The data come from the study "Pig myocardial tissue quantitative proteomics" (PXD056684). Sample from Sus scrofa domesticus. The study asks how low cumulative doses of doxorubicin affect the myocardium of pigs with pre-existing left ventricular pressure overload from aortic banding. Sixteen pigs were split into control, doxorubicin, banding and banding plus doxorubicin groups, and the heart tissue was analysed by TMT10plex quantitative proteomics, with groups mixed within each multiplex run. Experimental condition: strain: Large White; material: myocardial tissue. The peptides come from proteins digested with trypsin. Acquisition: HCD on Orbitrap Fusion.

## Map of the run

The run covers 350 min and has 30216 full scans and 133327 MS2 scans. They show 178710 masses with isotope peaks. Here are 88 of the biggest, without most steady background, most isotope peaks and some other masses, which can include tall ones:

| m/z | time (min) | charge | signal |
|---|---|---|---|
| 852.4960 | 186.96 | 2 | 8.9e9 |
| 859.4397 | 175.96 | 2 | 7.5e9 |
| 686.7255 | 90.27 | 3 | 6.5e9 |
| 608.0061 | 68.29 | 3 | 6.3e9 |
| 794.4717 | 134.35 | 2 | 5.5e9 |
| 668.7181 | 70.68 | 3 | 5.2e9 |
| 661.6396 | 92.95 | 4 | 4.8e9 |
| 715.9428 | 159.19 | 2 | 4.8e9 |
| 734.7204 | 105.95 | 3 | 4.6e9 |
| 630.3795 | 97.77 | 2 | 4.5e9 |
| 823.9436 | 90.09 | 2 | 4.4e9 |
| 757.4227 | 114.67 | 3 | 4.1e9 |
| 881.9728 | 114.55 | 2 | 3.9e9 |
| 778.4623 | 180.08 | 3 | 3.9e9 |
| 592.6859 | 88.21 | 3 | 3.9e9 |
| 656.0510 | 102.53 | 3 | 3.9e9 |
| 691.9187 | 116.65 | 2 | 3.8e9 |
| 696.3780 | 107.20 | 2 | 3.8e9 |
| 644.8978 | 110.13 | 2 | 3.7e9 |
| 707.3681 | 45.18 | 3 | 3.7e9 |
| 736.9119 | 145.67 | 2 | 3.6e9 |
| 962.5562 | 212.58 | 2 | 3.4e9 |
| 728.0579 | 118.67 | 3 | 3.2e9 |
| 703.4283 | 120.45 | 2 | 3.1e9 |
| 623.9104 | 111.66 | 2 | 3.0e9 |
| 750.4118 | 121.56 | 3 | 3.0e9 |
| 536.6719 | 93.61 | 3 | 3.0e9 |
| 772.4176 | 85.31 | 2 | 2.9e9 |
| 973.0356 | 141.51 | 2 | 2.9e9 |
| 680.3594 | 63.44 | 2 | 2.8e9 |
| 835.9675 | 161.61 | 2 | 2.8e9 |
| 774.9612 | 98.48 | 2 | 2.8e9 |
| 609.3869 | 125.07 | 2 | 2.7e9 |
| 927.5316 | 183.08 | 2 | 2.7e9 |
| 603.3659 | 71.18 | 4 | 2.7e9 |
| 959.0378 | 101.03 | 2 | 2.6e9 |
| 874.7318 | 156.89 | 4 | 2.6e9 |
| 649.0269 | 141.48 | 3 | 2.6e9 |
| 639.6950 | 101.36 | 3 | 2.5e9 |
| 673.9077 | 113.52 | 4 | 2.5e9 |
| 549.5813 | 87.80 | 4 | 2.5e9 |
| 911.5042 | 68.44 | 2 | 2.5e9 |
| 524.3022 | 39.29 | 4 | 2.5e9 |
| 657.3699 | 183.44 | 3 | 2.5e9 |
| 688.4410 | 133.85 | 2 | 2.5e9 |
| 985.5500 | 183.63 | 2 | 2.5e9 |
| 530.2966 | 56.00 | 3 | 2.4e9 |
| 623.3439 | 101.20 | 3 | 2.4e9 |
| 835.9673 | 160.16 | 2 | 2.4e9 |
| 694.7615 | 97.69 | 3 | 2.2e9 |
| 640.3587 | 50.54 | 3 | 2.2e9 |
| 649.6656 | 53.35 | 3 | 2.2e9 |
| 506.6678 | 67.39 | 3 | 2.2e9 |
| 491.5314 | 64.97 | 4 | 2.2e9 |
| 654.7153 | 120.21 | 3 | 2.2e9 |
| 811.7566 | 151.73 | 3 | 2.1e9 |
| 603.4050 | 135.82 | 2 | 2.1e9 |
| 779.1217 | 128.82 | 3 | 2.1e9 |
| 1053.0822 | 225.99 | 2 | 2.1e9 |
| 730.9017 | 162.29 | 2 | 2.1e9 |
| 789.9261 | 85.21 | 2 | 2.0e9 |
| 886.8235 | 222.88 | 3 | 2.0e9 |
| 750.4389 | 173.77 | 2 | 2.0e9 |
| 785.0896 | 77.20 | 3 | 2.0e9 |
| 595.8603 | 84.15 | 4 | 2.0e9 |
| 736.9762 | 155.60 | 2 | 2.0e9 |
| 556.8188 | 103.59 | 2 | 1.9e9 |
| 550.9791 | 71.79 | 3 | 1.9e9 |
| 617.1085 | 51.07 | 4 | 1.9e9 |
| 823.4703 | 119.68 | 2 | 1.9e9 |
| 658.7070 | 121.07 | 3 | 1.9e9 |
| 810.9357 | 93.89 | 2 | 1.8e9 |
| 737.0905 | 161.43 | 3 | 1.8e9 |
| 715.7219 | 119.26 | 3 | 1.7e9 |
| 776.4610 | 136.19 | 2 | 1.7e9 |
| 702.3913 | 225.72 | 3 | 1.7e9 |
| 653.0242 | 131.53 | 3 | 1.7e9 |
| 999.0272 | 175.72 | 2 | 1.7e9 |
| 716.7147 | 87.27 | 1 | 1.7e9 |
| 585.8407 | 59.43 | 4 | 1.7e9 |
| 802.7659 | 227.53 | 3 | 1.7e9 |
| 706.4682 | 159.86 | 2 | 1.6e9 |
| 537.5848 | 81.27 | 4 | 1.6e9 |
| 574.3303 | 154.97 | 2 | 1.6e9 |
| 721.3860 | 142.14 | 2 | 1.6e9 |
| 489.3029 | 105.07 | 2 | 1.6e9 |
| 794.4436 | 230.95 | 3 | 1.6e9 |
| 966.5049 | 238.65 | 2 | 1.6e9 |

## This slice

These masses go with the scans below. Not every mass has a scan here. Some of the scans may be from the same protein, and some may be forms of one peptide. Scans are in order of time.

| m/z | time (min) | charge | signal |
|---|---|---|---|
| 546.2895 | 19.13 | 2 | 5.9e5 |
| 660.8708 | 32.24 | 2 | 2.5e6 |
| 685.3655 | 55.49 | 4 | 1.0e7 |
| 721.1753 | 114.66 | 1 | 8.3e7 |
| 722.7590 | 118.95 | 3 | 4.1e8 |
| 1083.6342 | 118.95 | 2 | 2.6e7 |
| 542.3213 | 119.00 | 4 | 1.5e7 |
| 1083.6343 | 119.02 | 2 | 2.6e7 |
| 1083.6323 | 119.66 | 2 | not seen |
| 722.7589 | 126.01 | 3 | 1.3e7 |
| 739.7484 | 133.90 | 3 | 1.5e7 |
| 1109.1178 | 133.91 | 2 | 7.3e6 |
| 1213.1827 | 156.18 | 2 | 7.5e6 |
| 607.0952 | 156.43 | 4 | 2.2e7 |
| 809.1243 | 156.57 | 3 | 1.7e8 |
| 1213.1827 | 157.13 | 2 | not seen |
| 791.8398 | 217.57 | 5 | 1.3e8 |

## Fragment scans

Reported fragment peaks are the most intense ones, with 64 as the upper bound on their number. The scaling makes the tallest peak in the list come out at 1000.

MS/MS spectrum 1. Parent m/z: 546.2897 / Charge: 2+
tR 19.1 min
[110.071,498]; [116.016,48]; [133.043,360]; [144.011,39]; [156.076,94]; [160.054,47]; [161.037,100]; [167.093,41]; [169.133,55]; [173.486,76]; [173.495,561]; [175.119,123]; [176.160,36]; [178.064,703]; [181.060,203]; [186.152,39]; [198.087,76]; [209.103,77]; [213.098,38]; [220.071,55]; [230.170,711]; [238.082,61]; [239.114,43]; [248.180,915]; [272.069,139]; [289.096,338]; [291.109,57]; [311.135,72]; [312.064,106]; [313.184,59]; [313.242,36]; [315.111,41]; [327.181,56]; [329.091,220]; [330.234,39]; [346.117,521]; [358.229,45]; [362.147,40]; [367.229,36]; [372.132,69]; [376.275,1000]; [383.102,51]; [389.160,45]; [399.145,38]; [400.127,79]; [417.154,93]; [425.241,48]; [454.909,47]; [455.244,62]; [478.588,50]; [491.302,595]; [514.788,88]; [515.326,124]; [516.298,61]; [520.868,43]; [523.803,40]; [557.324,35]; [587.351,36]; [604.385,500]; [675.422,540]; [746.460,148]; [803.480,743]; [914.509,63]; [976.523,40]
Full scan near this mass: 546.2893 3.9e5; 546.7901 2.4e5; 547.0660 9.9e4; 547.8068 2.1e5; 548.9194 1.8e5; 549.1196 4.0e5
Interpretation: C[+57.0215]QGAALDK[+229.1629], probability 99%
Fragment ions: 376.275 y1 | 491.302 y2 | 604.385 y3 | 675.422 y4 | 746.460 y5 | 803.480 y6 | 289.096 b2 | 346.117 b3 | 417.154 b4 | 914.509 y7-NH3 | 272.069 b2-NH3 | 329.091 b3-NH3 | 399.145 b4-H2O | 400.127 b4-NH3 | 133.043 a1 | 389.160 a4 | 313.184 GAAL internal | 230.170 tag ion

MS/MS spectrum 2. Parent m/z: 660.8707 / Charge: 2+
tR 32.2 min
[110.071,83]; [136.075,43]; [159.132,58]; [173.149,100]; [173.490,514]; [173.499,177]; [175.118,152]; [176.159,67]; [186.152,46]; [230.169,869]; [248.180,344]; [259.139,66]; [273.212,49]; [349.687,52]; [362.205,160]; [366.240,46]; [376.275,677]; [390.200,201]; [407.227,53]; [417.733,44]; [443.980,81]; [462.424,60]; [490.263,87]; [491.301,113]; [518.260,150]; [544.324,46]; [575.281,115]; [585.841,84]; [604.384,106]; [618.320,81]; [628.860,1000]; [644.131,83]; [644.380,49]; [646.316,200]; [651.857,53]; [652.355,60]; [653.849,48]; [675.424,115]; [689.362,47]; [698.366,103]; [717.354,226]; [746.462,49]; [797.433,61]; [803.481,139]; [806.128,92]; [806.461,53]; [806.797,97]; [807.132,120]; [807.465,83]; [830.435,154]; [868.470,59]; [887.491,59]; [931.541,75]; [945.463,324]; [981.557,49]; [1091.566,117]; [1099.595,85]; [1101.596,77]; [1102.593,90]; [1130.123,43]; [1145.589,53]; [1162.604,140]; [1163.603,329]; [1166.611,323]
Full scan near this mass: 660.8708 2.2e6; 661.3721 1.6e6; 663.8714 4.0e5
Against scan 1, this peptide measures about 229.16 Da heavier. The peaks in common include that scan's y1, y2, y3, y4, y5 and y6. Shifted by that mass: scan 1's b2 to 518.260, b3 to 575.281, b4 to 646.316.
Interpretation: [+229.1629]-C[+57.0215]QGAALDK[+229.1629], probability 99%
Fragment ions: 376.275 y1 | 491.301 y2 | 604.384 y3 | 675.424 y4 | 746.462 y5 | 803.481 y6 | 931.541 y7 | 390.200 b1 | 518.260 b2 | 575.281 b3 | 646.316 b4 | 717.354 b5 | 830.435 b6 | 945.463 b7 | 362.205 a1 | 490.263 a2 | 618.320 a4 | 689.362 a5 | 651.857 precursor-H2O++ | 652.355 precursor-NH3++ | 230.169 tag ion

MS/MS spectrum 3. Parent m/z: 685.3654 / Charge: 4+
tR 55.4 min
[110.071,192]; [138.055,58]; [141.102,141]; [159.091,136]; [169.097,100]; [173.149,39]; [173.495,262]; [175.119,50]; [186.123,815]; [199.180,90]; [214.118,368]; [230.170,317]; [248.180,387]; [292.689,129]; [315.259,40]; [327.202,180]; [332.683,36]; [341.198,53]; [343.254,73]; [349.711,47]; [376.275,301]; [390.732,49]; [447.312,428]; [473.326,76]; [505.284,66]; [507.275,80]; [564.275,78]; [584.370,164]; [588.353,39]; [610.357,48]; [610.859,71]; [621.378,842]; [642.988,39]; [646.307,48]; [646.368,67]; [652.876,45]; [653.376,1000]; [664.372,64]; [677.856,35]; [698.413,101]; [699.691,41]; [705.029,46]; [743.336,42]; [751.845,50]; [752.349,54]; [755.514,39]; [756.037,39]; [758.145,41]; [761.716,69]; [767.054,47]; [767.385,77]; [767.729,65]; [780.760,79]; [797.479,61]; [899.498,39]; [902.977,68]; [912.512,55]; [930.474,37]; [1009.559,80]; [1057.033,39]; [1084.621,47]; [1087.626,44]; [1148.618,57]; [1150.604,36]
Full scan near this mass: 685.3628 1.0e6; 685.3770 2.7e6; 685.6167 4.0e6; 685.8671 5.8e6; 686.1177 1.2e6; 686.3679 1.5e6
Interpretation: [+229.1629]-NVIIWGNHSSTQYPDVNHAK[+229.1629], probability 90%
Fragment ions: 376.275 y1 | 447.312 y2 | 584.370 y3 | 292.689 y3++ | 698.413 y4 | 349.711 y4++ | 797.479 y5 | 912.512 y6 | 1009.559 y7 | 505.284 y7++ | 341.198 y4-NH3++ | 390.732 y5-NH3++ | 110.071 immonium H | 159.091 immonium W | 230.170 tag ion

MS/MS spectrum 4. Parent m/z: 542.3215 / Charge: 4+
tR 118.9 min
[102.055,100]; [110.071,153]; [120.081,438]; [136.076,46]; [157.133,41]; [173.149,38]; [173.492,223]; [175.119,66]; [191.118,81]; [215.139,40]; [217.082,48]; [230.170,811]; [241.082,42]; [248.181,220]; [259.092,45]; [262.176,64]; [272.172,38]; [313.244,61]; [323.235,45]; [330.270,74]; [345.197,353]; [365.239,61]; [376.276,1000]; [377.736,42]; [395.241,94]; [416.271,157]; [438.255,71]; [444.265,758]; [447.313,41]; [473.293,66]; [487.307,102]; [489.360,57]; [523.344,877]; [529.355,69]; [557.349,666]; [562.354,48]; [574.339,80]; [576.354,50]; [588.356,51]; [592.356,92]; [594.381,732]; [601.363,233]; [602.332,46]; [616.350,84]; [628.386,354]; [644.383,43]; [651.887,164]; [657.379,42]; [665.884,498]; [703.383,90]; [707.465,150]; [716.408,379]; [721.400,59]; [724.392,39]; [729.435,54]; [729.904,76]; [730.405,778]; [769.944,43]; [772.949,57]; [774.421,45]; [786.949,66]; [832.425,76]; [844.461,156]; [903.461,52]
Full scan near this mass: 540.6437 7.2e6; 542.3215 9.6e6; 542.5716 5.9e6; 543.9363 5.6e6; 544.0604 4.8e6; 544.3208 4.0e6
Interpretation: [+229.1629]-DVIATDK[+229.1629]EEIAFK[+229.1629], probability 99%
Fragment ions: 376.276 y1 | 523.344 y2 | 262.176 y2++ | 594.381 y3 | 707.465 y4 | 769.944 y9++ | 345.197 b1 | 444.265 b2 | 557.349 b3 | 628.386 b4 | 729.435 b5 | 844.461 b6 | 601.363 b7++ | 665.884 b8++ | 730.405 b9++ | 786.949 b10++ | 592.356 b7-H2O++ | 721.400 b9-H2O++ | 416.271 a2 | 529.355 a3 | 217.082 TD internal | 241.082 EE-H2O internal | 259.092 EE internal | 473.293 DK[+229.1629] internal | 487.307 K[+229.1629]E internal | 574.339 TDK[+229.1629] internal | 602.332 DK[+229.1629]E internal | 616.350 K[+229.1629]EE internal | 703.383 TDK[+229.1629]E internal | 102.055 immonium E | 120.081 immonium F | 230.170 tag ion

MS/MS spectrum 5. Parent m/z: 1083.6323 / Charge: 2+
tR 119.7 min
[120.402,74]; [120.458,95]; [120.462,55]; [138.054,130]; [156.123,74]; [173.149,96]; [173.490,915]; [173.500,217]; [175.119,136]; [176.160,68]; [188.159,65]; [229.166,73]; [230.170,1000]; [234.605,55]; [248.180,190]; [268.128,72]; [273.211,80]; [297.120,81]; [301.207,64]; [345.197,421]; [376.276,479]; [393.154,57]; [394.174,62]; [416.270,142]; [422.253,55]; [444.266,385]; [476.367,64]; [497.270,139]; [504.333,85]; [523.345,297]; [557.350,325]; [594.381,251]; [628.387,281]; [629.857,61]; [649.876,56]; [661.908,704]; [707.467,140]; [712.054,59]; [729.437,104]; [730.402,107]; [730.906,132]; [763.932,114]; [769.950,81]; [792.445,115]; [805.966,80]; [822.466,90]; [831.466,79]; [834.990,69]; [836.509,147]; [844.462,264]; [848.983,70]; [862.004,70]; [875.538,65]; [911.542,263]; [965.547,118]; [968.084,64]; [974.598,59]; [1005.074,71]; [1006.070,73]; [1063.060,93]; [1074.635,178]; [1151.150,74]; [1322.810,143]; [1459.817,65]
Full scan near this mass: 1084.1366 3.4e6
The same neutral mass as scan 4, in a different charge state. Shared peaks include scan 4's b5, b6, b9++, y1, y2, y3, y4 and y9++.
Interpretation: [+229.1629]-DVIATDK[+229.1629]EEIAFK[+229.1629], probability 99%
Fragment ions: 376.276 y1 | 523.345 y2 | 594.381 y3 | 707.467 y4 | 836.509 y5 | 965.547 y6 | 1322.810 y7 | 661.908 y7++ | 769.950 y9++ | 862.004 y11++ | 911.542 y12++ | 345.197 b1 | 444.266 b2 | 557.350 b3 | 628.387 b4 | 729.437 b5 | 844.462 b6 | 1459.817 b9 | 730.402 b9++ | 822.466 b11++ | 416.270 a2 | 1074.635 precursor-H2O++ | 230.170 tag ion | 730.906 b9++ isotope

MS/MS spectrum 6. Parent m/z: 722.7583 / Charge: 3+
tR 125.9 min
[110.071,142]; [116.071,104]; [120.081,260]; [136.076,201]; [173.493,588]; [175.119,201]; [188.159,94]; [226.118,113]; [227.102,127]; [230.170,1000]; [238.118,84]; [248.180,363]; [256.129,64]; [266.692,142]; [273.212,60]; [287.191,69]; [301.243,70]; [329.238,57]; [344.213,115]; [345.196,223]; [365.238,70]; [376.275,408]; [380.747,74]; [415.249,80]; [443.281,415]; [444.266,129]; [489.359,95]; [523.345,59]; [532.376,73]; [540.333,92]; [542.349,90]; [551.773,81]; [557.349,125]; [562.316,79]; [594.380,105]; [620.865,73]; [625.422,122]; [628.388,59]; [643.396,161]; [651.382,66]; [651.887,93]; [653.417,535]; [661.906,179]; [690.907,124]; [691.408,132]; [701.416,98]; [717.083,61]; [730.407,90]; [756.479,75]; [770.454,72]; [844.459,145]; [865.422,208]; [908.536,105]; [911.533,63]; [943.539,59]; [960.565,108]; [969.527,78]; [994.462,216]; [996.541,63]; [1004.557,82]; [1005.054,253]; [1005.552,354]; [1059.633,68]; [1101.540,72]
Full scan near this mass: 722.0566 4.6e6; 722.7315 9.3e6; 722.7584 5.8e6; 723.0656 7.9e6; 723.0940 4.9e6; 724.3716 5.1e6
The same neutral mass as scan 5, in a different charge state, but 6 min later. Recurring here: scan 5's b4, b6, b9++, y1, y2, y3, y7++ and y12++.
Interpretation: [+229.1629]-DVIATDK[+229.1629]EEIAFK[+229.1629], probability 99%
Fragment ions: 376.275 y1 | 523.345 y2 | 594.380 y3 | 661.906 y7++ | 911.533 y12++ | 345.196 b1 | 444.266 b2 | 557.349 b3 | 628.388 b4 | 844.459 b6 | 730.407 b9++ | 717.083 precursor-NH3+++ | 120.081 immonium F | 230.170 tag ion
Likely interfering peptide: [+229.1629]-GQFSTDELVAEVEK[+229.1629]R, charge 3, m/z 722.73; its peaks: 175.119 y1 | 415.249 b2 | 532.376 y2 | 562.316 b3 | 865.422 b6 | 960.565 y6 | 994.462 b7 | 1059.633 y7

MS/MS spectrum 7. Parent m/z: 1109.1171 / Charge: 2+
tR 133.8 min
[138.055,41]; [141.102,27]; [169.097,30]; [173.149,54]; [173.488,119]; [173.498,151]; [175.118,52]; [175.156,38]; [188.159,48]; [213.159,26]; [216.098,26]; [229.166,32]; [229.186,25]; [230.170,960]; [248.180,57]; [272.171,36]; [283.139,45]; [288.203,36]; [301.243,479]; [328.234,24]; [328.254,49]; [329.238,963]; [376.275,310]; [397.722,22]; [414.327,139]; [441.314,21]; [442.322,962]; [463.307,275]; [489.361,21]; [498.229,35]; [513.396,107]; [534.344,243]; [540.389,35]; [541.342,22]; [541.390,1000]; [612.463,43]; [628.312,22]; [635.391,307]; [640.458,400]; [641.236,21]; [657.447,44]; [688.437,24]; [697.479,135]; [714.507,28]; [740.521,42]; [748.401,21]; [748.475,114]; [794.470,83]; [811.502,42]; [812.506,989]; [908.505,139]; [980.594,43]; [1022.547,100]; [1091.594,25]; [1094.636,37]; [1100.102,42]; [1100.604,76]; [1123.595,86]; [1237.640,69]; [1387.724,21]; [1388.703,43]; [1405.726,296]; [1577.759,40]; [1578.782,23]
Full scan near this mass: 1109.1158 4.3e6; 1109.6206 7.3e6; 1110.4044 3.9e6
Interpretation: [+229.1629]-VIVVGN[+0.9840]PANTNC[+57.0215]LTASK[+229.1629], probability 99%
Fragment ions: 376.275 y1 | 463.307 y2 | 534.344 y3 | 635.391 y4 | 748.475 y5 | 908.505 y6 | 1022.547 y7 | 1123.595 y8 | 1237.640 y9 | 1405.726 y11 | 329.238 b1 | 442.322 b2 | 541.390 b3 | 640.458 b4 | 697.479 b5 | 812.506 b6 | 980.594 b8 | 1094.636 b9 | 1387.724 y11-H2O | 1388.703 y11-NH3 | 301.243 a1 | 414.327 a2 | 513.396 a3 | 612.463 a4 | 1100.102 precursor-H2O++ | 1100.604 precursor-NH3++ | 141.102 PA-CO internal | 169.097 PA internal | 213.159 IV internal | 216.098 NT internal | 283.139 PAN internal | 498.229 PANTN internal | 230.170 tag ion

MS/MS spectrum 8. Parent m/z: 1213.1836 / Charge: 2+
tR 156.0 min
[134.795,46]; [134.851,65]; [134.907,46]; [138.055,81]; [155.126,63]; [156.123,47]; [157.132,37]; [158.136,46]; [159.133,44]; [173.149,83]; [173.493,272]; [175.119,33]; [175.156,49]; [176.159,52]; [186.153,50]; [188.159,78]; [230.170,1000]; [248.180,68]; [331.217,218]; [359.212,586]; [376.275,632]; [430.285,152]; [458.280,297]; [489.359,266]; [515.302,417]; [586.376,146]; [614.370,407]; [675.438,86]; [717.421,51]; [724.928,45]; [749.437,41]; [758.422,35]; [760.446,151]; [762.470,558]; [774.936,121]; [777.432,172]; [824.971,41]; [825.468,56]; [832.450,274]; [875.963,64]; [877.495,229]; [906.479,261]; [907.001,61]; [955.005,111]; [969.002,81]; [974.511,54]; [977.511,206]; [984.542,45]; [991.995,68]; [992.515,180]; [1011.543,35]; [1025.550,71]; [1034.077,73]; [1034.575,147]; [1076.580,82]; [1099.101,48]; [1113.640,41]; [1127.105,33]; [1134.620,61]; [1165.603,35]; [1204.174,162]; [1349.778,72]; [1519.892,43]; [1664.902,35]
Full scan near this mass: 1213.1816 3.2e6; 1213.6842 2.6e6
Interpretation: [+229.1629]-EVGVYEAVK[+229.1629]DDSWLK[+229.1629], probability 99%
Fragment ions: 376.275 y1 | 489.359 y2 | 675.438 y3 | 762.470 y4 | 877.495 y5 | 992.515 y6 | 1349.778 y7 | 724.928 y8++ | 1519.892 y9 | 760.446 y9++ | 824.971 y10++ | 984.542 y13++ | 1034.077 y14++ | 359.212 b1 | 458.280 b2 | 515.302 b3 | 614.370 b4 | 777.432 b5 | 906.479 b6 | 977.511 b7 | 1076.580 b8 | 717.421 b9++ | 774.936 b10++ | 832.450 b11++ | 875.963 b12++ | 969.002 b13++ | 1025.550 b14++ | 974.511 y6-H2O | 331.217 a1 | 430.285 a2 | 586.376 a4 | 749.437 a5 | 1204.174 precursor-H2O++ | 230.170 tag ion | 825.468 y10++ isotope | 1034.575 y14++ isotope

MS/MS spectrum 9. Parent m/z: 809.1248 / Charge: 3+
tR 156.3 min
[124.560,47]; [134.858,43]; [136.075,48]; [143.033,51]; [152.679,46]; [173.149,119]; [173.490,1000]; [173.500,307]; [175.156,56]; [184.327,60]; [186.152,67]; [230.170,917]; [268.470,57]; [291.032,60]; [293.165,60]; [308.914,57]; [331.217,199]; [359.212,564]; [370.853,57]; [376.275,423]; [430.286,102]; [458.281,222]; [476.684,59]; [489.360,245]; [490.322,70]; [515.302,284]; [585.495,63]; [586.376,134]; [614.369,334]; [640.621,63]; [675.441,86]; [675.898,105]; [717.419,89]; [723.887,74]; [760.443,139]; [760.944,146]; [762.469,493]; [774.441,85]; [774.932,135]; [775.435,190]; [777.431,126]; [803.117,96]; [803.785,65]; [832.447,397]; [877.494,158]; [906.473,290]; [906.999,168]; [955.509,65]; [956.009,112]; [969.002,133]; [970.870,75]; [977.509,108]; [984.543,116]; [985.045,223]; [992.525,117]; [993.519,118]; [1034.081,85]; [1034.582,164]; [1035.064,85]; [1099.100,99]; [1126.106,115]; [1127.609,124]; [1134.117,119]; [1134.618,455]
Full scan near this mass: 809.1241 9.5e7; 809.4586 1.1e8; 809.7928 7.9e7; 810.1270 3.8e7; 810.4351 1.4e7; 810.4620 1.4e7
The same neutral mass as scan 8, in a different charge state and at about the same time. The peaks in common include that scan's y2, y3, y4, y5, y6, y9++, y13++ and y14++.
Interpretation: [+229.1629]-EVGVYEAVK[+229.1629]DDSWLK[+229.1629], probability 99%
Fragment ions: 376.275 y1 | 489.360 y2 | 675.441 y3 | 762.469 y4 | 877.494 y5 | 992.525 y6 | 760.443 y9++ | 984.543 y13++ | 1034.081 y14++ | 359.212 b1 | 458.281 b2 | 515.302 b3 | 614.369 b4 | 777.431 b5 | 906.473 b6 | 977.509 b7 | 717.419 b9++ | 774.932 b10++ | 832.447 b11++ | 969.002 b13++ | 331.217 a1 | 430.286 a2 | 586.376 a4 | 803.117 precursor-H2O+++ | 136.075 immonium Y | 230.170 tag ion | 760.944 y9++ isotope | 775.435 b10++ isotope | 985.045 y13++ isotope | 993.519 y6 isotope | 1034.582 y14++ isotope

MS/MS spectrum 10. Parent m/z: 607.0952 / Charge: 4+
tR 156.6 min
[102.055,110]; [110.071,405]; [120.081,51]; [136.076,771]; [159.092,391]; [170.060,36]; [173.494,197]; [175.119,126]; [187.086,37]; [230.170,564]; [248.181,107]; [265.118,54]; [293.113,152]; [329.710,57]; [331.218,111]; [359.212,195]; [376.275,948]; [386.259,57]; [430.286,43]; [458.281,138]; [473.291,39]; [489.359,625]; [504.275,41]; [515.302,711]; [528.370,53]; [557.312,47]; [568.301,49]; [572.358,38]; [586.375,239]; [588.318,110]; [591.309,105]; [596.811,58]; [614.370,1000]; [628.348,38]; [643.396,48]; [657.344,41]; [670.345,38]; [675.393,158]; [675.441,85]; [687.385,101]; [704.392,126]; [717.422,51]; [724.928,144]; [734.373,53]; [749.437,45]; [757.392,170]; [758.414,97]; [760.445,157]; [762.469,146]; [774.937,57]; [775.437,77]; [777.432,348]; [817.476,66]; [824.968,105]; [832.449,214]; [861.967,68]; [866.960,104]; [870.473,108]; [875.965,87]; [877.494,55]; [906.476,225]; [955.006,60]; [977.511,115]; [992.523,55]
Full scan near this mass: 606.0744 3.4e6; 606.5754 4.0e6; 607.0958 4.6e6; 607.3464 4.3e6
The same neutral mass as scan 9, in a different charge state and at about the same time. Shared peaks include that scan's b11++, y1, y2, y3, y4, y5, y6 and y9++.
Interpretation: [+229.1629]-EVGVYEAVK[+229.1629]DDSWLK[+229.1629], probability 99%
Fragment ions: 376.275 y1 | 489.359 y2 | 675.441 y3 | 762.469 y4 | 877.494 y5 | 992.523 y6 | 675.393 y7++ | 724.928 y8++ | 760.445 y9++ | 824.968 y10++ | 359.212 b1 | 458.281 b2 | 515.302 b3 | 614.370 b4 | 777.432 b5 | 906.476 b6 | 977.511 b7 | 717.422 b9++ | 774.937 b10++ | 832.449 b11++ | 875.965 b12++ | 329.710 y3-NH3++ | 866.960 b12-H2O++ | 331.218 a1 | 430.286 a2 | 586.375 a4 | 749.437 a5 | 265.118 YE-CO internal | 293.113 YE internal | 473.291 K[+229.1629]D internal | 528.370 AVK[+229.1629] internal | 572.358 VK[+229.1629]D internal | 588.318 K[+229.1629]DD internal | 643.396 AVK[+229.1629]D internal | 687.385 VK[+229.1629]DD internal | 102.055 immonium E | 136.076 immonium Y | 159.092 immonium W | 230.170 tag ion | 775.437 b10++ isotope

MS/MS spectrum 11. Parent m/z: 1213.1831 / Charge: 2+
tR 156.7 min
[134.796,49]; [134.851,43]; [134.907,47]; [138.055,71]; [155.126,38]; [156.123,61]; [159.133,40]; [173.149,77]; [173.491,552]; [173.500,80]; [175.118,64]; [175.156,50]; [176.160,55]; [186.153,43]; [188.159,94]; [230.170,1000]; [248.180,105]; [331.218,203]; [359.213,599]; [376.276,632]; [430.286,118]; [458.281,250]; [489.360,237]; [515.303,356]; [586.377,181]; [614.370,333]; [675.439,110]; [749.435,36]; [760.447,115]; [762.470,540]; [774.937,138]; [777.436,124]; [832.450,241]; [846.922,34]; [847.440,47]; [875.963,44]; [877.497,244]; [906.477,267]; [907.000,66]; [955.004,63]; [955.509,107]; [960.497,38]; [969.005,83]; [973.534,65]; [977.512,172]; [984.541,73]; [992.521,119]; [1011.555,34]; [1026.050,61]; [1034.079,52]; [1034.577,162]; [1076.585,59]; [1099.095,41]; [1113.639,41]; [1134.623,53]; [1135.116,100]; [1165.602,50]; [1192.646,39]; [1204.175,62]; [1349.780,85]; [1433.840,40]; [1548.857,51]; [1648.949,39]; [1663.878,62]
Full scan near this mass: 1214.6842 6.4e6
Same neutral mass as scan 10, at another charge and at about the same time. Shared peaks include that scan's b12++, y1, y2, y3, y4, y5, y6 and y9++.
Interpretation: [+229.1629]-EVGVYEAVK[+229.1629]DDSWLK[+229.1629], probability 99%
Fragment ions: 376.276 y1 | 489.360 y2 | 675.439 y3 | 762.470 y4 | 877.497 y5 | 992.521 y6 | 1349.780 y7 | 760.447 y9++ | 984.541 y13++ | 1034.079 y14++ | 359.213 b1 | 458.281 b2 | 515.303 b3 | 614.370 b4 | 777.436 b5 | 906.477 b6 | 977.512 b7 | 1076.585 b8 | 1433.840 b9 | 1548.857 b10 | 774.937 b10++ | 1663.878 b11 | 832.450 b11++ | 875.963 b12++ | 969.005 b13++ | 960.497 b13-NH3++ | 331.218 a1 | 430.286 a2 | 586.377 a4 | 749.435 a5 | 1204.175 precursor-H2O++ | 230.170 tag ion

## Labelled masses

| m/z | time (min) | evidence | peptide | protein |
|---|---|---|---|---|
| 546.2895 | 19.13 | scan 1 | C[+57.0215]QGAALDK[+229.1629] | MDH1 |
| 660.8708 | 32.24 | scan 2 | [+229.1629]-C[+57.0215]QGAALDK[+229.1629] | MDH1 |
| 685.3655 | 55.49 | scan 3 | [+229.1629]-NVIIWGNHSSTQYPDVNHAK[+229.1629] | MDH1 |
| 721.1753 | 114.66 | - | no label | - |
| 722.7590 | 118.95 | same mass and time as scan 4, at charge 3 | [+229.1629]-DVIATDK[+229.1629]EEIAFK[+229.1629] | MDH1 |
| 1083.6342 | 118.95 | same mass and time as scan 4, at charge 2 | [+229.1629]-DVIATDK[+229.1629]EEIAFK[+229.1629] | MDH1 |
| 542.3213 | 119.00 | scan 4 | [+229.1629]-DVIATDK[+229.1629]EEIAFK[+229.1629] | MDH1 |
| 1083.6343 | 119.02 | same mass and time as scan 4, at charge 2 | [+229.1629]-DVIATDK[+229.1629]EEIAFK[+229.1629] | MDH1 |
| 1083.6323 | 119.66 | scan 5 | [+229.1629]-DVIATDK[+229.1629]EEIAFK[+229.1629] | MDH1 |
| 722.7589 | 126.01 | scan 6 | [+229.1629]-DVIATDK[+229.1629]EEIAFK[+229.1629] | MDH1 |
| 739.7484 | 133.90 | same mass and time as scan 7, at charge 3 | [+229.1629]-VIVVGN[+0.9840]PANTNC[+57.0215]LTASK[+229.1629] | MDH1 |
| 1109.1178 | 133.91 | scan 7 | [+229.1629]-VIVVGN[+0.9840]PANTNC[+57.0215]LTASK[+229.1629] | MDH1 |
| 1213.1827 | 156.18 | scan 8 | [+229.1629]-EVGVYEAVK[+229.1629]DDSWLK[+229.1629] | MDH1 |
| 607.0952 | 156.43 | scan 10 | [+229.1629]-EVGVYEAVK[+229.1629]DDSWLK[+229.1629] | MDH1 |
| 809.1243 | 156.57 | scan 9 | [+229.1629]-EVGVYEAVK[+229.1629]DDSWLK[+229.1629] | MDH1 |
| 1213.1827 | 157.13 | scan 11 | [+229.1629]-EVGVYEAVK[+229.1629]DDSWLK[+229.1629] | MDH1 |
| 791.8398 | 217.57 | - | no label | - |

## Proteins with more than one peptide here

- Scans 1, 2, 3, 4, 5, 6, 7, 8, 9, 10 and 11: 5 peptides of Malate dehydrogenase, cytoplasmic (MDH1, P11708). These scans cover residues 67-79, 111-118, 126-142, 180-199 and 206-220 of its 334 residues.